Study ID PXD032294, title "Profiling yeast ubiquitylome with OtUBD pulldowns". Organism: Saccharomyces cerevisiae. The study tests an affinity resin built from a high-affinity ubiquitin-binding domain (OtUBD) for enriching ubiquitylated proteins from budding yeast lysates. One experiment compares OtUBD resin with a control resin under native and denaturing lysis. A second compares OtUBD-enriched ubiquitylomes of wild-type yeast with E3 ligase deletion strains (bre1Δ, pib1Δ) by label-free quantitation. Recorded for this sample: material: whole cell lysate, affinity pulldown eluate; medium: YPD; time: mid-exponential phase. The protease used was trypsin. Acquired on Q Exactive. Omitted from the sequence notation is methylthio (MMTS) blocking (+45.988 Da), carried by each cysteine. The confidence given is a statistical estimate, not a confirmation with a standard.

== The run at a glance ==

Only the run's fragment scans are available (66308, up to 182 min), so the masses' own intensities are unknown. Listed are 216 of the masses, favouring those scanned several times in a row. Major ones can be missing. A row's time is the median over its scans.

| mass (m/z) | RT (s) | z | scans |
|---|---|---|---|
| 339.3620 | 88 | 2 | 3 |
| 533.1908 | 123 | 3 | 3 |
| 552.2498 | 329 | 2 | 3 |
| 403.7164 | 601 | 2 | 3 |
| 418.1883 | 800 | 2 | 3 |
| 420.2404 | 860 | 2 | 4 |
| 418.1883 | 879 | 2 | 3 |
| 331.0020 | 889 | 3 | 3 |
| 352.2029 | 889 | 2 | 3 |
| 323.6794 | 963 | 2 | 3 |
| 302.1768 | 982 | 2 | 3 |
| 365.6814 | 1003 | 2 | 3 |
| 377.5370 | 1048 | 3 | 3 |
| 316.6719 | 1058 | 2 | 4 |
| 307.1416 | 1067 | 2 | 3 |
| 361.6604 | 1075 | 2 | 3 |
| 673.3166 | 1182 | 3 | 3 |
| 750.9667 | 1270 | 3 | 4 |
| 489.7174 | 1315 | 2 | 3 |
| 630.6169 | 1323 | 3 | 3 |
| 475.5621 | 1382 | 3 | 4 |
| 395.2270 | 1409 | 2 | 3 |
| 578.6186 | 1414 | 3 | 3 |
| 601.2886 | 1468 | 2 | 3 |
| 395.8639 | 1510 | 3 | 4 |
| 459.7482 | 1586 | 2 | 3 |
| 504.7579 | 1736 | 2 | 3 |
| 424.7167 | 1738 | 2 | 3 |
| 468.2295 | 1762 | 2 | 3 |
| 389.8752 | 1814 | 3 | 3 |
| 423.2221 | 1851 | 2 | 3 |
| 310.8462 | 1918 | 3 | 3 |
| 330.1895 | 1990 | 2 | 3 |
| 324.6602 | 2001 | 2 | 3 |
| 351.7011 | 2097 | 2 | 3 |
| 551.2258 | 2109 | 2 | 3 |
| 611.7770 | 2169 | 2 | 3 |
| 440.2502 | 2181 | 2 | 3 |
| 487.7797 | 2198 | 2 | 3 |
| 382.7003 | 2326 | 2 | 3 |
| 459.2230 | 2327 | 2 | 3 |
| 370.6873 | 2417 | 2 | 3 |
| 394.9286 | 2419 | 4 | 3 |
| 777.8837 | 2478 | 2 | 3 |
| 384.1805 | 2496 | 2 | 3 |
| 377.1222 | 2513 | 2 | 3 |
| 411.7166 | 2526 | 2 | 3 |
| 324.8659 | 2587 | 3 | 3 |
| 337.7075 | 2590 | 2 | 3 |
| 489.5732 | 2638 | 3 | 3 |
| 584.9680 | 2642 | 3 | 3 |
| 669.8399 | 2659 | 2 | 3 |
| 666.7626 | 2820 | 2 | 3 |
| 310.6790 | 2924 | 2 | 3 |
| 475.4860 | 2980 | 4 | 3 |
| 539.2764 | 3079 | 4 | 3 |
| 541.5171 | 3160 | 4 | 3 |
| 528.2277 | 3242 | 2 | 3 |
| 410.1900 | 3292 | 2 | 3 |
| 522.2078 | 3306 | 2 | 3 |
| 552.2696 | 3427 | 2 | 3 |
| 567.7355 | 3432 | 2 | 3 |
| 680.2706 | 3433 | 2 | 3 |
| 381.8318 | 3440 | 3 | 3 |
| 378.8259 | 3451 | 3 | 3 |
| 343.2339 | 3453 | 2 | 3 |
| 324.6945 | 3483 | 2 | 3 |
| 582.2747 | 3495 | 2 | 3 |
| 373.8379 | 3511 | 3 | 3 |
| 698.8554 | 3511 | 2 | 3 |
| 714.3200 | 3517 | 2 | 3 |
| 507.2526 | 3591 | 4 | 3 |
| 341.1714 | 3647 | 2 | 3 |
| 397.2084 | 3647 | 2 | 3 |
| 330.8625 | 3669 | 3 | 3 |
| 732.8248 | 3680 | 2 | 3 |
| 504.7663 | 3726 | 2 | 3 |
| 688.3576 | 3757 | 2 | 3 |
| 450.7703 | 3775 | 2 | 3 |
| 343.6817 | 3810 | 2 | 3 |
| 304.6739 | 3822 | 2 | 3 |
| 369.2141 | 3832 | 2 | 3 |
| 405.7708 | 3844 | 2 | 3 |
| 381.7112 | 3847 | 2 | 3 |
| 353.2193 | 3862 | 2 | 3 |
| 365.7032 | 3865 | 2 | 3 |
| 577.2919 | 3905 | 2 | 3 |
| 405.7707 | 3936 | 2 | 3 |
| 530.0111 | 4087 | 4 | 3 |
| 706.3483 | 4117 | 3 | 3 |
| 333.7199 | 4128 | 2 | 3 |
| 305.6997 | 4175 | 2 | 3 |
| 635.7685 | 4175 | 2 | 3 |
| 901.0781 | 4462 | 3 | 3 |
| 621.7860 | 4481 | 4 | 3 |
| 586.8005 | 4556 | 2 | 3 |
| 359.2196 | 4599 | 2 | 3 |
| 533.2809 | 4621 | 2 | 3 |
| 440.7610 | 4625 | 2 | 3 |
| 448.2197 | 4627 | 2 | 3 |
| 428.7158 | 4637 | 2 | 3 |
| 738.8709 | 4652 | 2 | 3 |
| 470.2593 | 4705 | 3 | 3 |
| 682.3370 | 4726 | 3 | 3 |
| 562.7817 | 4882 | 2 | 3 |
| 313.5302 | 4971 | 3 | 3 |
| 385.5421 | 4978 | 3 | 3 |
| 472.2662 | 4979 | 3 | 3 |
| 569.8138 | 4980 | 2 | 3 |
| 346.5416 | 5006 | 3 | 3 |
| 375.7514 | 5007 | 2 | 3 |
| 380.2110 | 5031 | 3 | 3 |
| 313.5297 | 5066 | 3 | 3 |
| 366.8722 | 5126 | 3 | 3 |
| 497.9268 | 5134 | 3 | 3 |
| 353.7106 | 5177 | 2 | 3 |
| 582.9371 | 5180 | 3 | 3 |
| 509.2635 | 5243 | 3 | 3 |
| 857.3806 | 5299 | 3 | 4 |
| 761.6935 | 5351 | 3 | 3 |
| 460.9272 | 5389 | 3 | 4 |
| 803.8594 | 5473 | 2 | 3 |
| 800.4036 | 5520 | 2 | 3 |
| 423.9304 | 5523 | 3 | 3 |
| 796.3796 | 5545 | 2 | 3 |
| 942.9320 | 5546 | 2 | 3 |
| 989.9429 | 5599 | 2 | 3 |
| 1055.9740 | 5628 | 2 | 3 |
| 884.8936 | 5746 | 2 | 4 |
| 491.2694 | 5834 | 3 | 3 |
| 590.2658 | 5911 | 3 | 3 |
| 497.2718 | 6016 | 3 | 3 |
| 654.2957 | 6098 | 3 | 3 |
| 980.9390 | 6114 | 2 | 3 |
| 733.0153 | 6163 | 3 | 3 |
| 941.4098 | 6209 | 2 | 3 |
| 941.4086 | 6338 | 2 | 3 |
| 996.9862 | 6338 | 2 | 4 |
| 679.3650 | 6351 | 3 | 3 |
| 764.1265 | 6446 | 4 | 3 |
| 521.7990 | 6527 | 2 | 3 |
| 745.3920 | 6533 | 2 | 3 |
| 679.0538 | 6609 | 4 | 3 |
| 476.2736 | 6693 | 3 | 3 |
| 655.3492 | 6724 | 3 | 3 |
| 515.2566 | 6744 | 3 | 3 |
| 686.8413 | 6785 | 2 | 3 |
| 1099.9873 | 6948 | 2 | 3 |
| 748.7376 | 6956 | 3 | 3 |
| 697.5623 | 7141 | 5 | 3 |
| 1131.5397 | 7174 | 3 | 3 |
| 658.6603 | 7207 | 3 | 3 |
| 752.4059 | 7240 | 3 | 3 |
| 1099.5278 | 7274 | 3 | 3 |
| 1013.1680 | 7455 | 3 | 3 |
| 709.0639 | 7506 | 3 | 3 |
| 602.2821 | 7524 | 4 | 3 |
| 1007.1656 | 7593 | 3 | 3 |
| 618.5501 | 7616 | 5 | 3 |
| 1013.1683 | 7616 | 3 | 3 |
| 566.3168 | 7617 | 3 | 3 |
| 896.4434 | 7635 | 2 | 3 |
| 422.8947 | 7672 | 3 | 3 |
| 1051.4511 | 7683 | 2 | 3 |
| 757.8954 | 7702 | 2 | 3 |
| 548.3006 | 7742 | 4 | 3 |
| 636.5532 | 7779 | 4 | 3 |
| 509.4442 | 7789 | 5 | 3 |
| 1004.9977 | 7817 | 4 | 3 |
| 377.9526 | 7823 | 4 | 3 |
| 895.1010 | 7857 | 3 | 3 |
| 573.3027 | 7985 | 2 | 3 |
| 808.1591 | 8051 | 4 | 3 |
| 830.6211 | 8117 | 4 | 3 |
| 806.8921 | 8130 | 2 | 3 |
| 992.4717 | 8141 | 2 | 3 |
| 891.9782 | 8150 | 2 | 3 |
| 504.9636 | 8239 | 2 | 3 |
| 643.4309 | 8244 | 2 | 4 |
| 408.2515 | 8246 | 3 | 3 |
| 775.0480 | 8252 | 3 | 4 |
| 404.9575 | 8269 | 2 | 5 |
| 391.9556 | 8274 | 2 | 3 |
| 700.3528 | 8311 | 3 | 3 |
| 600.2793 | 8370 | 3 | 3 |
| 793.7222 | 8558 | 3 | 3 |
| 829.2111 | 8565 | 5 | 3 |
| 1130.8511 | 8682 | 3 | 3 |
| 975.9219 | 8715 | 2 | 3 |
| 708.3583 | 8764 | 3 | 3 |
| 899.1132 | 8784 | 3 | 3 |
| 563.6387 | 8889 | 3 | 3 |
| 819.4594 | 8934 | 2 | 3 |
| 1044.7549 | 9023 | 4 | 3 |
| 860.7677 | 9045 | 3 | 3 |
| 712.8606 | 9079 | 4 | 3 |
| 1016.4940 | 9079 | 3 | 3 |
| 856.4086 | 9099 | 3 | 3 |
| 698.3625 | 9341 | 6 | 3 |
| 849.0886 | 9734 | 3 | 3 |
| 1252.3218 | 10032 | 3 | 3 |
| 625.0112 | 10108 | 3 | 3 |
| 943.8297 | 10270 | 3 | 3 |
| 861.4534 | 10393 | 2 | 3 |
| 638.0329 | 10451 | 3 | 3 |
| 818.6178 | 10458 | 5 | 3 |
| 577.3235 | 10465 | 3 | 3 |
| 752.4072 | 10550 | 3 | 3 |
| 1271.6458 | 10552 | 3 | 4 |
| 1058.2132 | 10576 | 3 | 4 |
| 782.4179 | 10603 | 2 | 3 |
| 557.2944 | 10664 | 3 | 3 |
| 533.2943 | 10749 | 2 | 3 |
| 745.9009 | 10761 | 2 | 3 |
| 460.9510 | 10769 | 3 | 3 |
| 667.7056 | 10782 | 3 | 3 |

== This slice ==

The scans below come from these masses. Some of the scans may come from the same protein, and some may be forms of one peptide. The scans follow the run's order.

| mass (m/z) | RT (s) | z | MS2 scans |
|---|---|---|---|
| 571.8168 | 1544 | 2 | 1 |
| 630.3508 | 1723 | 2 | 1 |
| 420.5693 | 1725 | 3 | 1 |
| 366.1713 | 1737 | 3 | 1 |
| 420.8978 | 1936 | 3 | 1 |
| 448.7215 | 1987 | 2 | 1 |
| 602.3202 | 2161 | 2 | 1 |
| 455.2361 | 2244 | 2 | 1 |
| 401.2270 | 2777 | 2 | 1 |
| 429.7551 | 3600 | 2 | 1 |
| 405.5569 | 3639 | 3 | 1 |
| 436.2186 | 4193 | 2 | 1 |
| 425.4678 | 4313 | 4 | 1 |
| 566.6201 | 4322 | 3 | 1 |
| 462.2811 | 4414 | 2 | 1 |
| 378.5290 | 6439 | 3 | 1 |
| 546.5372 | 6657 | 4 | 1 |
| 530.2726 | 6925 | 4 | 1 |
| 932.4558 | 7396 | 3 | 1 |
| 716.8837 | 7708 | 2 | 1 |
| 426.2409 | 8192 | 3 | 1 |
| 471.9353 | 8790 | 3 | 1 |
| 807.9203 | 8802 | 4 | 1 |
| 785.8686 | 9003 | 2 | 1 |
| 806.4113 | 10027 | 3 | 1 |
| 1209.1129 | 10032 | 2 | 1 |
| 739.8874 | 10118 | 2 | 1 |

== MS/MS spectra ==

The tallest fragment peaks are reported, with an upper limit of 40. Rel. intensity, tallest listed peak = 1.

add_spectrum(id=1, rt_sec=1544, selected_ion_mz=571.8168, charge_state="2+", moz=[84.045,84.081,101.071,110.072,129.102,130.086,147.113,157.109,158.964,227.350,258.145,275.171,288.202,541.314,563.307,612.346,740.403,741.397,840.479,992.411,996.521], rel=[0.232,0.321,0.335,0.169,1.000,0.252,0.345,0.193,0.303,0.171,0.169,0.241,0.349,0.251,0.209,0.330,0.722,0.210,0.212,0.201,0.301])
Fragment assignments: 84.045 is imm. Q-NH3, 84.081 is imm. K-NH3, 101.071 is imm. Q, 129.102 is y(1)-H2O, 130.086 is y(1)-NH3, 147.113 is y(1), 258.145 is y(2)-NH3, 275.171 is y(2), 541.314 is b(5), 563.307 is precursor-NH3++, 612.346 is b(6), 740.403 is b(7), 996.521 is b(9)
Rank 1: RSPSIAQQQK
Probability correct: 99%
Protein: Homoserine O-acetyltransferase (MET2, P08465)

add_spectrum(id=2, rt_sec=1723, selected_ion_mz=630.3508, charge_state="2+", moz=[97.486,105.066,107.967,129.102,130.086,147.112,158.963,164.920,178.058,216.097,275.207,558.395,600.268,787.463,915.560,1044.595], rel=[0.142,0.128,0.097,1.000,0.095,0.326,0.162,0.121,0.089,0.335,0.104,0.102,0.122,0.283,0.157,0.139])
Fragment assignments: 129.102 is y(1)-H2O, 130.086 is y(1)-NH3, 147.112 is y(1), 216.097 is b(2), 275.207 is y(2), 558.395 is y(5), 787.463 is y(7), 915.560 is y(8), 1044.595 is y(9)
Rank 1: SQEKNDGLLKK
Probability correct: 99%
Protein: NADPH-dependent aldehyde reductase ARI1 (ARI1, P53111) (or a close relative)

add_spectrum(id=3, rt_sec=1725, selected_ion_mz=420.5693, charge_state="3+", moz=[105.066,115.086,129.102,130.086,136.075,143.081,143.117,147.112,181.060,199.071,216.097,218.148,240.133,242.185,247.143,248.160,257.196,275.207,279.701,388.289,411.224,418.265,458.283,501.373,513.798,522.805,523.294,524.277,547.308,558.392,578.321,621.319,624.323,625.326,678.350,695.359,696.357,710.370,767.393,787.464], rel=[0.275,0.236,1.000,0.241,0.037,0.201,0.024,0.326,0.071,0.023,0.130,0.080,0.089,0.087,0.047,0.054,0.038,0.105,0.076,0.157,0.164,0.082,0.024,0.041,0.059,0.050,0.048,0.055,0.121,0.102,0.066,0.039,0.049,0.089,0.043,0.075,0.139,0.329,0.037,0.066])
Same neutral mass as scan 2, in a different charge state and at about the same time. The peaks in common include that scan's b(2), y(1), y(2), y(5) and y(7).
Fragment assignments: 129.102 is y(1)-H2O, 130.086 is y(1)-NH3, 147.112 is y(1), 199.071 is b(2)-NH3, 216.097 is b(2), 257.196 is y(2)-H2O, 275.207 is y(2), 279.701 is y(5)++, 388.289 is y(3), 458.283 is y(8)++, 501.373 is y(4), 513.798 is y(9)-H2O++, 522.805 is y(9)++, 558.392 is y(5), 578.321 is y(10)-NH3++, 787.464 is y(7)
Rank 1: SQEKNDGLLKK
Probability correct: 99%
Protein: NADPH-dependent aldehyde reductase ARI1 (ARI1, P53111) (or a close relative)

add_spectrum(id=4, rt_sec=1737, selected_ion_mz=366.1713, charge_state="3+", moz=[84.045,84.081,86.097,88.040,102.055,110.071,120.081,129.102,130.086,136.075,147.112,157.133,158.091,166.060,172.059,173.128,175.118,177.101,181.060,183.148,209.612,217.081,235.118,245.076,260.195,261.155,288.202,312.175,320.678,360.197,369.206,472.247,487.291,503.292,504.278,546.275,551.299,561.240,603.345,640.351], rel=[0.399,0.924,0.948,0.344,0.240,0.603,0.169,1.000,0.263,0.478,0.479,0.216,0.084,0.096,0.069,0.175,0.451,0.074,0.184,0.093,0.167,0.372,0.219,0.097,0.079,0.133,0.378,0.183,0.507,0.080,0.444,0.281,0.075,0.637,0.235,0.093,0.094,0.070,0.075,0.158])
Fragment assignments: 84.045 is imm. E-H2O, 86.097 is imm. L/I, 88.040 is a(1), 102.055 is imm. E, 110.071 is imm. H, 158.091 is y(1)-NH3, 175.118 is y(1), 217.081 is a(2), 235.118 is int. PH, 245.076 is b(2), 288.202 is y(2), 320.678 is y(5)++, 360.197 is y(6)-H2O++, 369.206 is y(6)++, 503.292 is y(4), 640.351 is y(5)
Rank 1: DEDPHSQIR
Probability correct: 99%
Protein: Decapping nuclease RAI1 (RAI1, P53063)

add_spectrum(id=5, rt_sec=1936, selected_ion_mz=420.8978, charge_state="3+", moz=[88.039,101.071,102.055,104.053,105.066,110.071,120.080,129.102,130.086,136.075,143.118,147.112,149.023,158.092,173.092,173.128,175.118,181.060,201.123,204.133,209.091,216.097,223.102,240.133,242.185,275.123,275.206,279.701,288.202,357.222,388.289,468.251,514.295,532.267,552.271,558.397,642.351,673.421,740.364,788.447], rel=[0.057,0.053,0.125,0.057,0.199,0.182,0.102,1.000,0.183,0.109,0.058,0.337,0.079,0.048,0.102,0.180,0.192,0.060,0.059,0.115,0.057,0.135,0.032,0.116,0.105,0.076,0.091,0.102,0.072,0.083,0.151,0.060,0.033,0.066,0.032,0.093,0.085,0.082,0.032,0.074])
Compared with scan 2, the neutral mass is about 0.98 Da heavier. Recurring here: that scan's b(2), y(1), y(2) and y(5). Moved by the same mass: that scan's y(7) to 788.447.
Fragment assignments: 88.039 is imm. D, 101.071 is imm. Q, 102.055 is imm. E, 129.102 is y(1)-H2O, 130.086 is y(1)-NH3, 147.112 is y(1), 216.097 is b(2), 275.206 is y(2), 279.701 is y(5)++, 388.289 is y(3), 514.295 is y(9)-H2O++, 558.397 is y(5), 673.421 is y(6), 788.447 is y(7)
Rank 1: SQEKN[+0.9840]DGLLKK
Probability correct: 99%
Protein: NADPH-dependent aldehyde reductase ARI1 (ARI1, P53111) (or a close relative)

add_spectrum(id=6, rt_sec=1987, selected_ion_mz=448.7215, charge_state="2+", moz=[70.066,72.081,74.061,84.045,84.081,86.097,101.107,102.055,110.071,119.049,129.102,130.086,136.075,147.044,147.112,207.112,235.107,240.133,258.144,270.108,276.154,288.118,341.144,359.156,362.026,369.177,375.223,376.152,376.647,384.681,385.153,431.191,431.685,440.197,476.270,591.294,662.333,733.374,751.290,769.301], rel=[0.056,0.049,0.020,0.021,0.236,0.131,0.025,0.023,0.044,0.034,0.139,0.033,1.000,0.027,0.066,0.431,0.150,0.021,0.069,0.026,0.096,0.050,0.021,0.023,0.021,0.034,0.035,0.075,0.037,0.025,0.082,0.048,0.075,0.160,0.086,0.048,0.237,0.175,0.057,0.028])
Fragment assignments: 72.081 is imm. V, 74.061 is imm. T, 84.045 is imm. E-H2O, 84.081 is imm. K-NH3, 101.107 is imm. K, 102.055 is imm. E, 129.102 is y(1)-H2O, 130.086 is y(1)-NH3, 136.075 is imm. Y, 147.112 is y(1), 207.112 is a(2), 235.107 is b(2), 258.144 is y(2)-H2O, 270.108 is int. ADT-H2O, 276.154 is y(2), 288.118 is int. ADT, 359.156 is int. AADT, 375.223 is y(3), 476.270 is y(4), 591.294 is y(5), 662.333 is y(6), 733.374 is y(7)
Rank 1: YAADTVEK
Probability correct: 99%
Protein: NADPH-dependent aldehyde reductase ARI1 (ARI1, P53111) (or a close relative)

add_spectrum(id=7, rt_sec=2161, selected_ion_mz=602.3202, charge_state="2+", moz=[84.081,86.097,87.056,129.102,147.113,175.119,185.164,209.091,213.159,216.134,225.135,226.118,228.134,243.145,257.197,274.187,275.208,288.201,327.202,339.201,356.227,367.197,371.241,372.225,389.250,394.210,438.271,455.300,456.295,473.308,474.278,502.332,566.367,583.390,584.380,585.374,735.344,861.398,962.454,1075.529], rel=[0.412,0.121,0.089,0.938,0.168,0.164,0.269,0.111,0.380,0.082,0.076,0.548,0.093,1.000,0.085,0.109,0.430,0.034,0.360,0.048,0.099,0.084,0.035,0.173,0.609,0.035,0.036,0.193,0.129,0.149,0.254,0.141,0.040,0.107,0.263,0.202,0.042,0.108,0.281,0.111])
Fragment assignments: 84.081 is imm. K-NH3, 86.097 is imm. L/I, 87.056 is imm. N, 175.119 is y(1), 861.398 is y(7), 962.454 is y(8), 1075.529 is y(9)
Rank 1: KLTSQEINDR
Probability correct: 90%
Protein: Proteasome subunit alpha type-2 (PRE8, P23639)

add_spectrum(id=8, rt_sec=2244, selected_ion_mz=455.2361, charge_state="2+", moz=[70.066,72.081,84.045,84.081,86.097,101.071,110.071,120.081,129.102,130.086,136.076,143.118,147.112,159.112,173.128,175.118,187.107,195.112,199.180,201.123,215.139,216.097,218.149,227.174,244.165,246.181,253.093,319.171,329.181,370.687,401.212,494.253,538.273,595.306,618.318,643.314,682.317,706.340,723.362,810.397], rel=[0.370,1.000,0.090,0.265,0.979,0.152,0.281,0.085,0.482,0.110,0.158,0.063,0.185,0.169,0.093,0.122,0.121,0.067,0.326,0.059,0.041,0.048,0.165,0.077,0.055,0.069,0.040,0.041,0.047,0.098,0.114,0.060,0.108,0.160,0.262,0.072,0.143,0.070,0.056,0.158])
Fragment assignments: 72.081 is imm. V, 84.045 is imm. E-H2O, 84.081 is imm. K-NH3, 101.071 is imm. Q, 120.081 is imm. F, 129.102 is y(1)-H2O, 130.086 is y(1)-NH3, 147.112 is y(1), 159.112 is a(2), 187.107 is b(2), 201.123 is y(2)-NH3, 218.149 is y(2), 329.181 is y(3)-H2O, 595.306 is y(5), 706.340 is y(6)-NH3, 723.362 is y(6), 810.397 is y(7)
Rank 1: VSQTFEAK
Probability correct: 99%
Protein: Mediator of RNA polymerase II transcription subunit 5 (NUT1, P53114)

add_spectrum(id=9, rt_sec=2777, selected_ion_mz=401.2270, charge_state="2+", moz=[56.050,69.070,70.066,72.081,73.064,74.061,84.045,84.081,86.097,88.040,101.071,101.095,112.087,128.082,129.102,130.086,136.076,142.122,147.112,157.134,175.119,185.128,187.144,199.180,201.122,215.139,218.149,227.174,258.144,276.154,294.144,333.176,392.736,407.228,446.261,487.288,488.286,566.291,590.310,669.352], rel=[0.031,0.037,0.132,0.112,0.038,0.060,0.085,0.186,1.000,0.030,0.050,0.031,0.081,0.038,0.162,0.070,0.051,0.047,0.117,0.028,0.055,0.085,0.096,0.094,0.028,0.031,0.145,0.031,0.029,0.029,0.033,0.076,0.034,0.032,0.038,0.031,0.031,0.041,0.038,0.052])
Fragment assignments: 84.045 is imm. Q-NH3, 84.081 is imm. K-NH3, 86.097 is imm. L/I, 88.040 is imm. D, 101.071 is a(1), 129.102 is y(1)-H2O, 130.086 is y(1)-NH3, 147.112 is y(1), 199.180 is int. LI-CO, 201.122 is y(2)-NH3, 218.149 is y(2), 227.174 is int. LI, 333.176 is y(3), 446.261 is y(4), 566.291 is b(5)-H2O
Rank 1: QNLIDAK
Probability correct: 98%
Protein: Diphosphoinositol polyphosphate phosphohydrolase DDP1 (DDP1, Q99321)

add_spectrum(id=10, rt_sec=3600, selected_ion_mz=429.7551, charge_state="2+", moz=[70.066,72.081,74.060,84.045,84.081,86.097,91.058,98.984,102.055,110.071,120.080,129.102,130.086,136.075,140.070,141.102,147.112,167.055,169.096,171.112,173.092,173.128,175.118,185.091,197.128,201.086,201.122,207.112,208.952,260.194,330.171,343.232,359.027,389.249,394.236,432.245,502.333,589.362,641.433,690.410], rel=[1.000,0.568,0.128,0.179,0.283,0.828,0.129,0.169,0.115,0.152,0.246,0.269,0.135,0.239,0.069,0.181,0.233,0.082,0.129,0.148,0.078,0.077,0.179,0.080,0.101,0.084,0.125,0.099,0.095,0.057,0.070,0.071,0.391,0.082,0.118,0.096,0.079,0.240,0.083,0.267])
Fragment assignments: 70.066 is imm. P, 74.060 is imm. T, 86.097 is imm. L/I, 141.102 is a(2), 169.096 is b(2), 173.128 is int. SI-CO, 175.118 is y(1), 201.122 is int. SI, 389.249 is y(3), 394.236 is y(7)++, 502.333 is y(4), 589.362 is y(5), 690.410 is y(6)
Rank 1: APTSITLR
Probability correct: 99%
Protein: Phosphopantothenoylcysteine decarboxylase subunit SIS2 (SIS2, P36024)

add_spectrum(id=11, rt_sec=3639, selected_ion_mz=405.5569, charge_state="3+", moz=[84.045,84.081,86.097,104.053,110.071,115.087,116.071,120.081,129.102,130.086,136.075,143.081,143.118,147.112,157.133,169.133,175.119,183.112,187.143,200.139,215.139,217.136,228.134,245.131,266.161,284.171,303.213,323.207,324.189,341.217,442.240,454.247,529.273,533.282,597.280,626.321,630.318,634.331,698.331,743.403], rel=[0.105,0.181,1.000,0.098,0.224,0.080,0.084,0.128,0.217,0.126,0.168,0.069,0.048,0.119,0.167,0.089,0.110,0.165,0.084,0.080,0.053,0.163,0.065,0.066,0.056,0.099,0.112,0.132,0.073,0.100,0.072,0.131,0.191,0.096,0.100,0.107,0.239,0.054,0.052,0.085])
Fragment assignments: 84.045 is imm. Q-NH3, 84.081 is imm. K-NH3, 86.097 is imm. L/I, 104.053 is imm. M, 110.071 is imm. H, 129.102 is y(1)-H2O, 130.086 is y(1)-NH3, 147.112 is y(1), 187.143 is int. IT-CO, 200.139 is a(2), 215.139 is int. IT, 217.136 is int. LM-CO, 228.134 is b(2), 245.131 is int. LM, 266.161 is y(2)-H2O, 284.171 is y(2), 323.207 is b(3)-H2O, 324.189 is b(3)-NH3, 341.217 is b(3), 442.240 is y(4), 454.247 is b(4)-H2O, 529.273 is y(5), 630.318 is y(6), 743.403 is y(7)
Rank 1: QVLMITSSAHK
Probability correct: 99%
Protein: Diphosphoinositol polyphosphate phosphohydrolase DDP1 (DDP1, Q99321)

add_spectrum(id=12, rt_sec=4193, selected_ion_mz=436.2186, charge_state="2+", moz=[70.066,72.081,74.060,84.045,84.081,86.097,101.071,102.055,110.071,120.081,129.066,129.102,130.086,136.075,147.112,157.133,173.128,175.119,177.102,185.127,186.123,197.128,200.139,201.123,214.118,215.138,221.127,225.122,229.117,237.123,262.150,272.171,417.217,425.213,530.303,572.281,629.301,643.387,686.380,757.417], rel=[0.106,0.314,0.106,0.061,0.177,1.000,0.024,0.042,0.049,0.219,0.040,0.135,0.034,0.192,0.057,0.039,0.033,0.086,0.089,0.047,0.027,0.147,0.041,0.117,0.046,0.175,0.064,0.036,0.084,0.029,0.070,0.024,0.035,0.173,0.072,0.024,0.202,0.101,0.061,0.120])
Fragment assignments: 84.045 is imm. E-H2O, 86.097 is imm. L/I, 102.055 is a(1), 120.081 is imm. F, 136.075 is imm. Y, 175.119 is y(1), 215.138 is a(2), 225.122 is b(2)-H2O, 262.150 is y(2), 425.213 is y(3), 572.281 is y(4), 629.301 is y(5)
Rank 1: EIGFYSR
Probability correct: 99%
Protein: Decapping nuclease RAI1 (RAI1, P53063)

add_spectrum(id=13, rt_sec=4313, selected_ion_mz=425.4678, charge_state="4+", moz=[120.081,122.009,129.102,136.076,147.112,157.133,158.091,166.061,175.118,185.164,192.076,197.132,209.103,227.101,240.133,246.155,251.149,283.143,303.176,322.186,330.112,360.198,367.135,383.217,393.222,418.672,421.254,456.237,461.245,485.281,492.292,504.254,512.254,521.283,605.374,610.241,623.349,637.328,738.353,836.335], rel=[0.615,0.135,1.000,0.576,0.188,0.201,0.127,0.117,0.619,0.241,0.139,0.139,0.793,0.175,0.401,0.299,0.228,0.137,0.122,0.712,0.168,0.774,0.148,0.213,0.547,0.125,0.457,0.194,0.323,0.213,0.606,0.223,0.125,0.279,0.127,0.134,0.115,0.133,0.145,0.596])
Fragment assignments: 158.091 is y(1)-NH3, 175.118 is y(1), 209.103 is b(2), 227.101 is int. PE, 251.149 is int. HL, 303.176 is y(2), 322.186 is b(3), 360.198 is y(3), 418.672 is y(7)++, 421.254 is b(4), 461.245 is y(4), 492.292 is b(5), 605.374 is b(6), 610.241 is y(5), 836.335 is y(7)
Rank 1: AHLVAIEKPECTGQR at M+1
Probability correct: 99%
Protein: NADPH-dependent aldehyde reductase ARI1 (ARI1, P53111)

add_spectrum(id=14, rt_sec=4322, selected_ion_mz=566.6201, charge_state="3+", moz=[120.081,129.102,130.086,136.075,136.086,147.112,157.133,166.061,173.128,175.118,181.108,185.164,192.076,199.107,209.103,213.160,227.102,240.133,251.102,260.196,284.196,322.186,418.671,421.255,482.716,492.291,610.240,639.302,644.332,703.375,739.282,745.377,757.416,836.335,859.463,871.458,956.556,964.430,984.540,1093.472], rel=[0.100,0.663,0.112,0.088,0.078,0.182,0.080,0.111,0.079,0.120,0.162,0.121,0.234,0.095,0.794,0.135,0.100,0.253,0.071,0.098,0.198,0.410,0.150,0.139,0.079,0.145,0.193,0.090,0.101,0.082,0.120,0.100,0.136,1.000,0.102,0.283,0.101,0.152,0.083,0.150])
Fragment assignments: 175.118 is y(1), 181.108 is a(2), 185.164 is int. LV-CO, 199.107 is int. PE-CO, 209.103 is b(2), 213.160 is int. LV, 227.102 is int. PE, 284.196 is int. LVA, 322.186 is b(3), 418.671 is y(7)++, 421.255 is b(4), 482.716 is y(8)++, 492.291 is b(5), 610.240 is y(5), 639.302 is y(11)++, 739.282 is y(6), 745.377 is y(13)++, 836.335 is y(7), 964.430 is y(8), 1093.472 is y(9)
Rank 1: AHLVAIEKPECTGQR
Probability correct: 99%
Protein: NADPH-dependent aldehyde reductase ARI1 (ARI1, P53111)

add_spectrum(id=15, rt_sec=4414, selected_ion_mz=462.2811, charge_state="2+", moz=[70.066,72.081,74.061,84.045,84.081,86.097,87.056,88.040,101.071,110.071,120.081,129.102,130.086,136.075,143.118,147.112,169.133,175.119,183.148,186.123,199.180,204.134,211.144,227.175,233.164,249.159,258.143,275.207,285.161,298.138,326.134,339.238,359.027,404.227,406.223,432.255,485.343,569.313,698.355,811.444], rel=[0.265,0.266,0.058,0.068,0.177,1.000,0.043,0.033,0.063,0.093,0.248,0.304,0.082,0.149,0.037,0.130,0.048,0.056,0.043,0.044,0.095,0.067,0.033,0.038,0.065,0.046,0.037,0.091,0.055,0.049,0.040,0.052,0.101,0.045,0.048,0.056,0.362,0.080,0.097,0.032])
Fragment assignments: 70.066 is imm. P, 72.081 is imm. V, 84.045 is a(1), 84.081 is imm. K-NH3, 86.097 is imm. L/I, 88.040 is imm. D, 101.071 is imm. Q, 129.102 is y(1)-H2O, 130.086 is y(1)-NH3, 147.112 is y(1), 183.148 is int. IP-CO, 211.144 is int. IP, 275.207 is y(2), 298.138 is a(3), 326.134 is b(3), 339.238 is int. PLK, 485.343 is y(4)
Rank 1: [-17.0265]-QDVIPLKK
Probability correct: 98%
Protein: Dehydrodolichyl diphosphate synthase complex subunit NUS1 (NUS1, Q12063)

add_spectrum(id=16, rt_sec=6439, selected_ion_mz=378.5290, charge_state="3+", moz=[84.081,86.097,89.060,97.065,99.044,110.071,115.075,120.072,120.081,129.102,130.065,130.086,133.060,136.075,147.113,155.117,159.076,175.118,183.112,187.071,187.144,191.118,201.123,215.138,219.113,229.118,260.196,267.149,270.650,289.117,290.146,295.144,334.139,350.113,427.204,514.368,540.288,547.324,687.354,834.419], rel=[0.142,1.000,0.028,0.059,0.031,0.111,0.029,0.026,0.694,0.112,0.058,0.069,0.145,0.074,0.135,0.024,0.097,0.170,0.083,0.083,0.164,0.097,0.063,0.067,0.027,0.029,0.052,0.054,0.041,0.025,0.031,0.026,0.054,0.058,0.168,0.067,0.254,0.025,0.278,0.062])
Fragment assignments: 86.097 is imm. L/I, 110.071 is imm. H, 120.081 is imm. F, 159.076 is int. DA-CO, 175.118 is y(1), 187.071 is int. DA, 191.118 is int. AF-CO, 201.123 is a(2), 219.113 is int. AF, 229.118 is b(2), 267.149 is int. FF-CO, 270.650 is y(4)++, 290.146 is y(2), 295.144 is int. FF, 334.139 is int. DAF, 427.204 is y(3), 540.288 is y(4), 687.354 is y(5), 834.419 is y(6)
Rank 1: LDAFFLHDR
Probability correct: 99%
Protein: Probable trehalase (NTH2, P35172)

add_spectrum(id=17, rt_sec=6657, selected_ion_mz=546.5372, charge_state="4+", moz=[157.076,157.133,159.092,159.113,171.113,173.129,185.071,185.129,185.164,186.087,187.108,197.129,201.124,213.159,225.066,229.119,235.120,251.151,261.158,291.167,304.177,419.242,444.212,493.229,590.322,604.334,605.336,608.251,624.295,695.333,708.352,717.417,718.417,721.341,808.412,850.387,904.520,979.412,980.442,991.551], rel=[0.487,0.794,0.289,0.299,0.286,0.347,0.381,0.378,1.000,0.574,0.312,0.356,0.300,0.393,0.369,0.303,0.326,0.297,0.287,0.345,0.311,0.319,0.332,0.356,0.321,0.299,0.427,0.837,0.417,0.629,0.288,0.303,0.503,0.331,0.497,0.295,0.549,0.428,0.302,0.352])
Fragment assignments: 159.092 is imm. W, 185.164 is a(2), 213.159 is b(2), 261.158 is y(2), 708.352 is y(11)++, 808.412 is y(13)++
Rank 1: IVANLGTVEDMRPPKDWNK
Probability correct: 60%
Protein: Diphosphoinositol polyphosphate phosphohydrolase DDP1 (DDP1, Q99321), if the peptide is right

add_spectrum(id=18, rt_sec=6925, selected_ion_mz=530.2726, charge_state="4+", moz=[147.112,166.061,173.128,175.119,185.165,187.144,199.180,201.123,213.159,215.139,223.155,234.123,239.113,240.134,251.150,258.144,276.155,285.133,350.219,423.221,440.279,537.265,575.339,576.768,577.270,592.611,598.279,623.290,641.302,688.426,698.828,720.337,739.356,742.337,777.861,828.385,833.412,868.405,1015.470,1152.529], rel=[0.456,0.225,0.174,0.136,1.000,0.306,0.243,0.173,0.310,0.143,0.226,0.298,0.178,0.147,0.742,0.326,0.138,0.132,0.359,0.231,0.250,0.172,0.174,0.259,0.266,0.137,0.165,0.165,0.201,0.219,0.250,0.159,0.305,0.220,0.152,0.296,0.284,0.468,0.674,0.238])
Fragment assignments: 147.112 is y(1), 185.165 is a(2), 213.159 is b(2), 223.155 is int. LH-CO, 239.113 is int. HT, 251.150 is int. LH, 258.144 is y(2)-H2O, 276.155 is y(2), 285.133 is int. FH, 350.219 is int. VLH, 423.221 is y(3), 537.265 is y(4), 576.768 is y(9)++, 577.270 is y(9)++ M+1, 598.279 is y(15)+++, 641.302 is y(10)-H2O++, 698.828 is y(11)++, 739.356 is y(6), 742.337 is y(12)++, 777.861 is y(13)++, 828.385 is y(14)++, 868.405 is y(7), 1015.470 is y(8), 1152.529 is y(9)
Rank 1: IVLHTASPFHFETTNFEK
Probability correct: 99%
Protein: NADPH-dependent aldehyde reductase ARI1 (ARI1, P53111)

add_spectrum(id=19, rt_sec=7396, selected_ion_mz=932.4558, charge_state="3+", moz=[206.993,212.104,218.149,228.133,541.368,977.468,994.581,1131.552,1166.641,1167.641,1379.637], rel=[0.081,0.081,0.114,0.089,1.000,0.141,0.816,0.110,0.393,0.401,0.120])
Fragment assignments: 212.104 is int. PN, 218.149 is y(2), 228.133 is b(2), 541.368 is y(5), 977.468 is b(9), 994.581 is y(9), 1166.641 is y(11), 1167.641 is y(11) M+1
Rank 1: VQSQSNYGIYSSDAQGDPNLEPLIAK at M+1
Probability correct: 60%
Protein: Mediator of RNA polymerase II transcription subunit 5 (NUT1, P53114), if the peptide is right

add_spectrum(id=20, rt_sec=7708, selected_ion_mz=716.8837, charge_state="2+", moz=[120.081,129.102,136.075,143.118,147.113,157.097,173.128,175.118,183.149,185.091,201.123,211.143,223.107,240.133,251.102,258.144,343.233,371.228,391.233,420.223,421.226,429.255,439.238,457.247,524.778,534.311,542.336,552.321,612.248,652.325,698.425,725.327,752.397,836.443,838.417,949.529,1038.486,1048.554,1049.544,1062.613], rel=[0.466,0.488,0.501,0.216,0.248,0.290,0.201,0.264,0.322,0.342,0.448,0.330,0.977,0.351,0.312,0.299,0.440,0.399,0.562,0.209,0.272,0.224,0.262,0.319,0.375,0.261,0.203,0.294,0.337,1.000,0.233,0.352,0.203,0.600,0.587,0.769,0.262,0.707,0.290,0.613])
Fragment assignments: 129.102 is y(1)-H2O, 147.113 is y(1), 173.128 is a(2), 201.123 is b(2), 524.778 is y(10)++, 612.248 is y(6), 725.327 is y(7), 838.417 is y(8), 1048.554 is y(10), 1062.613 is b(11)-H2O
Rank 1: LSPSPILLTSAGCK
Probability correct: 90%
Protein: Mediator of RNA polymerase II transcription subunit 5 (NUT1, P53114)

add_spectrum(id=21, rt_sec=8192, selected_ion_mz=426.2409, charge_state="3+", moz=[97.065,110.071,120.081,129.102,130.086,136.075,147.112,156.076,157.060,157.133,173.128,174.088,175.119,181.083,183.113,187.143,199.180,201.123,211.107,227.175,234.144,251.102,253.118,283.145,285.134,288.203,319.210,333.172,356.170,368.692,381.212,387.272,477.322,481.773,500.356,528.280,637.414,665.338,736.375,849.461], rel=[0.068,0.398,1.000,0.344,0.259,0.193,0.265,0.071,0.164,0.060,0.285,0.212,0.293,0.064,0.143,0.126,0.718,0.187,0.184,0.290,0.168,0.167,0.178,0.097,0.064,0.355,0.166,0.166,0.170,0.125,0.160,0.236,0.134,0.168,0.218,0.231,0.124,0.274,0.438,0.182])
Fragment assignments: 110.071 is imm. H, 120.081 is imm. F, 129.102 is y(1)-H2O, 130.086 is y(1)-NH3, 147.112 is y(1), 173.128 is int. SL-CO, 174.088 is a(2), 183.113 is int. SL-H2O, 199.180 is int. LL-CO, 201.123 is int. SL, 227.175 is int. LL, 234.144 is y(2), 285.134 is int. HF, 333.172 is y(5)++, 356.170 is int. AHF, 368.692 is y(6)++, 381.212 is y(3), 481.773 is y(8)++, 528.280 is y(4), 665.338 is y(5), 736.375 is y(6), 849.461 is y(7)
Rank 1: NSLLLAHFFSK
Probability correct: 99%
Protein: Mediator of RNA polymerase II transcription subunit 5 (NUT1, P53114)

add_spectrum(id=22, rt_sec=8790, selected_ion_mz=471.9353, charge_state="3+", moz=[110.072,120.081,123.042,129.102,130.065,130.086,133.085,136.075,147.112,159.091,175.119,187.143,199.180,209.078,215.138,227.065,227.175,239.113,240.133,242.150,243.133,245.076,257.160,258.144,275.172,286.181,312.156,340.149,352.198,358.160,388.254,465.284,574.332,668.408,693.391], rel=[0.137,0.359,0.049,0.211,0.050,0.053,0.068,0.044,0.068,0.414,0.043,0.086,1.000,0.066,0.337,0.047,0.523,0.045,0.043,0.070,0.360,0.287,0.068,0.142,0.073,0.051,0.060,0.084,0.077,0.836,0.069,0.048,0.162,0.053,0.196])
Fragment assignments: 110.072 is imm. H, 120.081 is imm. F, 129.102 is y(1)-H2O, 130.086 is y(1)-NH3, 147.112 is y(1), 159.091 is imm. W, 187.143 is a(2), 215.138 is b(2), 257.160 is y(2)-H2O, 258.144 is y(2)-NH3, 275.172 is y(2), 352.198 is b(3), 388.254 is y(3), 465.284 is b(4), 574.332 is y(4), 693.391 is b(6)
Rank 1: LTHLLDFWIQK
Probability correct: 99%
Protein: Anaphase-promoting complex subunit 2 (APC2, Q12440)

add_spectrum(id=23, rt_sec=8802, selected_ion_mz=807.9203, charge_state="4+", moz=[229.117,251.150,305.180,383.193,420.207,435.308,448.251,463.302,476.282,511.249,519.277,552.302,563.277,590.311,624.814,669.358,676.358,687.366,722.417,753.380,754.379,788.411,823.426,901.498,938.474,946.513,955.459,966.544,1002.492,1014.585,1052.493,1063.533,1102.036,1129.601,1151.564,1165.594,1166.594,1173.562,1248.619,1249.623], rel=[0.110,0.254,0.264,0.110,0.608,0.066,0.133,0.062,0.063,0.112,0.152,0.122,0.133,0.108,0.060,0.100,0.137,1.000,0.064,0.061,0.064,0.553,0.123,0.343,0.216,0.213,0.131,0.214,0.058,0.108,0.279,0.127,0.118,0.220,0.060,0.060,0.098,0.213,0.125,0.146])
Fragment assignments: 229.117 is int. DL, 251.150 is int. LH, 305.180 is y(3), 383.193 is int. PAVN[+0.9840], 420.207 is y(4), 435.308 is a(4), 463.302 is b(4), 519.277 is y(5), 552.302 is b(10)++, 590.311 is y(6), 669.358 is y(7)-H2O, 687.366 is y(7), 722.417 is b(7), 788.411 is y(8), 901.498 is y(9), 966.544 is b(9), 1014.585 is y(10), 1063.533 is y(19)++, 1129.601 is y(11)
Rank 1: IVLHTASPFHFETTNFEKDLLTPAVN[+0.9840]GTK
Probability correct: 90%
Protein: NADPH-dependent aldehyde reductase ARI1 (ARI1, P53111)

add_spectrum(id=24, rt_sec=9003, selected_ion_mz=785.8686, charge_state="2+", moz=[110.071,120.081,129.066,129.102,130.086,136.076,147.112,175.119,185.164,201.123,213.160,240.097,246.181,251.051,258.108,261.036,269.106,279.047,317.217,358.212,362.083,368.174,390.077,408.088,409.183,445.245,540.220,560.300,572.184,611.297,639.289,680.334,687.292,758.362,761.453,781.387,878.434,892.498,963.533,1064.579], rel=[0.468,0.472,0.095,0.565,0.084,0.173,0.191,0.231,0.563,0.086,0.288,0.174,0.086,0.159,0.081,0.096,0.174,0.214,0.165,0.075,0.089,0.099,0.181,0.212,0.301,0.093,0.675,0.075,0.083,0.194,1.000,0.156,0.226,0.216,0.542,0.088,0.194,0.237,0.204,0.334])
Fragment assignments: 120.081 is imm. F, 129.102 is y(1)-H2O, 130.086 is y(1)-NH3, 147.112 is y(1), 251.051 is a(2), 261.036 is b(2)-H2O, 279.047 is b(2), 317.217 is y(3), 390.077 is b(3)-H2O, 408.088 is b(3), 445.245 is int. PTFV, 761.453 is y(7), 892.498 is y(8), 963.533 is y(9), 1064.579 is y(10)
Rank 1: ECEVTAMPTFVLGK
Probability correct: 99%
Protein: Thioredoxin-3, mitochondrial (TRX3, P25372)

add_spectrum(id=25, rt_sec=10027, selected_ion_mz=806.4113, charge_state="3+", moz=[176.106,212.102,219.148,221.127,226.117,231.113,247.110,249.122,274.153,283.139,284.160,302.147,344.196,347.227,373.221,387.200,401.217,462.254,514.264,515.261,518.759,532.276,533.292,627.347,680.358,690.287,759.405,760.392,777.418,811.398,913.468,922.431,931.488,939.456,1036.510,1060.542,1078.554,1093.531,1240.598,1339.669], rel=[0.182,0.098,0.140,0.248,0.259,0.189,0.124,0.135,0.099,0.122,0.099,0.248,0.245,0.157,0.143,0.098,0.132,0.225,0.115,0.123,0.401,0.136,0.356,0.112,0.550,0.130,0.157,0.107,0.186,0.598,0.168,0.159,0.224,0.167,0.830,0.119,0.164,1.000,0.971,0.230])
Fragment assignments: 212.102 is int. NP, 221.127 is a(2), 226.117 is int. PQ, 231.113 is b(2)-H2O, 249.122 is b(2), 283.139 is int. GPQ, 302.147 is int. PGF, 344.196 is b(3)-H2O, 347.227 is y(3), 401.217 is int. PGFV, 462.254 is y(4), 518.759 is y(9)++, 532.276 is b(5)-H2O, 533.292 is y(5), 680.358 is y(6), 690.287 is int. PQMFAD, 759.405 is b(7)-H2O, 760.392 is b(7)-NH3, 777.418 is b(7), 811.398 is y(7), 913.468 is b(9)-H2O, 922.431 is y(8)-NH3, 931.488 is b(9), 939.456 is y(8), 1036.510 is y(9), 1060.542 is b(10)-H2O, 1078.554 is b(10), 1093.531 is y(10), 1240.598 is y(11), 1339.669 is y(12)
Rank 1: FTLSTINPGFVFGPQMFADSLK
Probability correct: 99%
Protein: NADPH-dependent aldehyde reductase ARI1 (ARI1, P53111)

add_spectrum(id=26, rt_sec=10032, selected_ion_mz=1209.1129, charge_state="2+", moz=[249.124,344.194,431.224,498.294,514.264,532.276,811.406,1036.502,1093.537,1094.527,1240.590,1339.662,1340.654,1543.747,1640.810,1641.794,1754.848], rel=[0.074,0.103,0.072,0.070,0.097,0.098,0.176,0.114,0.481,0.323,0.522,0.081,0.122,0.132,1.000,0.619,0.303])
Same neutral mass as scan 25, in a different charge state and at about the same time. Shared peaks include scan 25's b(2), y(7), y(9), y(10), y(11) and y(12).
Fragment assignments: 249.124 is b(2), 344.194 is b(3)-H2O, 431.224 is b(4)-H2O, 532.276 is b(5)-H2O, 811.406 is y(7), 1036.502 is y(9), 1093.537 is y(10), 1240.590 is y(11), 1339.662 is y(12), 1340.654 is y(12) M+1, 1543.747 is y(14), 1640.810 is y(15), 1754.848 is y(16)
Rank 1: FTLSTINPGFVFGPQMFADSLK
Probability correct: 90%
Protein: NADPH-dependent aldehyde reductase ARI1 (ARI1, P53111)

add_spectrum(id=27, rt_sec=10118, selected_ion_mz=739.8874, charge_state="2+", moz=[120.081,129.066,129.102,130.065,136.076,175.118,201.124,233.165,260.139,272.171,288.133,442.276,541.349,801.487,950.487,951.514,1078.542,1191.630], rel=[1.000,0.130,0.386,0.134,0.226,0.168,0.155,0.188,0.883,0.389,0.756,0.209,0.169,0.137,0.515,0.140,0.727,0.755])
Fragment assignments: 120.081 is imm. F, 175.118 is y(1), 260.139 is a(2), 272.171 is y(2), 288.133 is b(2), 442.276 is y(4), 541.349 is y(5), 801.487 is y(7), 950.487 is y(8), 1078.542 is y(9), 1191.630 is y(10)
Rank 1: TWLQCFLVGIPR
Probability correct: 99%
Protein: Decapping nuclease RAI1 (RAI1, P53063)

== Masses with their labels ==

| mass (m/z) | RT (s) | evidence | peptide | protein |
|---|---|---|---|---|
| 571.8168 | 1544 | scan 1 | RSPSIAQQQK | MET2 |
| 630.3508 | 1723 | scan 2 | SQEKNDGLLKK | ARI1 (or a close relative) |
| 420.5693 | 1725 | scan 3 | SQEKNDGLLKK | ARI1 (or a close relative) |
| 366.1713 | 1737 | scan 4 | DEDPHSQIR | RAI1 |
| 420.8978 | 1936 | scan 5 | SQEKN[+0.9840]DGLLKK | ARI1 (or a close relative) |
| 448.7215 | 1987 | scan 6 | YAADTVEK | ARI1 (or a close relative) |
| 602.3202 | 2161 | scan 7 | KLTSQEINDR | PRE8 |
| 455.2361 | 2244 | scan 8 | VSQTFEAK | NUT1 |
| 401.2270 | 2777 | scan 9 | QNLIDAK | DDP1 |
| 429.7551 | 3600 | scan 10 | APTSITLR | SIS2 |
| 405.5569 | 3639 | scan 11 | QVLMITSSAHK | DDP1 |
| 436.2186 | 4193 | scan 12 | EIGFYSR | RAI1 |
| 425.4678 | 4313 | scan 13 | AHLVAIEKPECTGQR at M+1 | ARI1 |
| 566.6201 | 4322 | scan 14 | AHLVAIEKPECTGQR | ARI1 |
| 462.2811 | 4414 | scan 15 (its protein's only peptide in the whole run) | [-17.0265]-QDVIPLKK | NUS1 (rests on one peptide) |
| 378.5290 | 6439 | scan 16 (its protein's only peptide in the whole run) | LDAFFLHDR | NTH2 (rests on one peptide) |
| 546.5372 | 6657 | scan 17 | IVANLGTVEDMRPPKDWNK (uncertain) | DDP1, if the peptide is right |
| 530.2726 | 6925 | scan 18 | IVLHTASPFHFETTNFEK | ARI1 |
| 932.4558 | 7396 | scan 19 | VQSQSNYGIYSSDAQGDPNLEPLIAK at M+1 (uncertain) | NUT1, if the peptide is right |
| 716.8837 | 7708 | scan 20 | LSPSPILLTSAGCK | NUT1 |
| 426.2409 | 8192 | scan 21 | NSLLLAHFFSK | NUT1 |
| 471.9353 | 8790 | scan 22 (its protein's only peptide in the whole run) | LTHLLDFWIQK | APC2 (rests on one peptide) |
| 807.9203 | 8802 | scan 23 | IVLHTASPFHFETTNFEKDLLTPAVN[+0.9840]GTK | ARI1 |
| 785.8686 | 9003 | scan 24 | ECEVTAMPTFVLGK | TRX3 |
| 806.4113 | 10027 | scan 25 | FTLSTINPGFVFGPQMFADSLK | ARI1 |
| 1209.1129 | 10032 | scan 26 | FTLSTINPGFVFGPQMFADSLK | ARI1 |
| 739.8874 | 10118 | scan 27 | TWLQCFLVGIPR | RAI1 |

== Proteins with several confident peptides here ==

- Scans 2, 3, 5, 6, 13, 14, 18, 23, 25 and 26: 6 peptides of NADPH-dependent aldehyde reductase ARI1 (ARI1, P53111). These scans cover residues 37-47, 81-109, 118-125, 193-214 and 252-266 of its 347 residues. 2 of the peptides could also come from a close relative.
- Scans 4, 12 and 27: 3 peptides of Decapping nuclease RAI1 (RAI1, P53063). These scans cover residues 23-29, 264-275 and 334-342 of its 387 residues.
- Scans 8, 20 and 21: 3 peptides of Mediator of RNA polymerase II transcription subunit 5 (NUT1, P53114). These scans cover residues 130-140, 195-208 and 229-236 of its 1132 residues. Scan 19 may belong here too.
- Scans 9 and 11: 2 peptides of Diphosphoinositol polyphosphate phosphohydrolase DDP1 (DDP1, Q99321). These scans cover residues 46-56 and 164-170 of its 188 residues. Scan 17 may belong here too.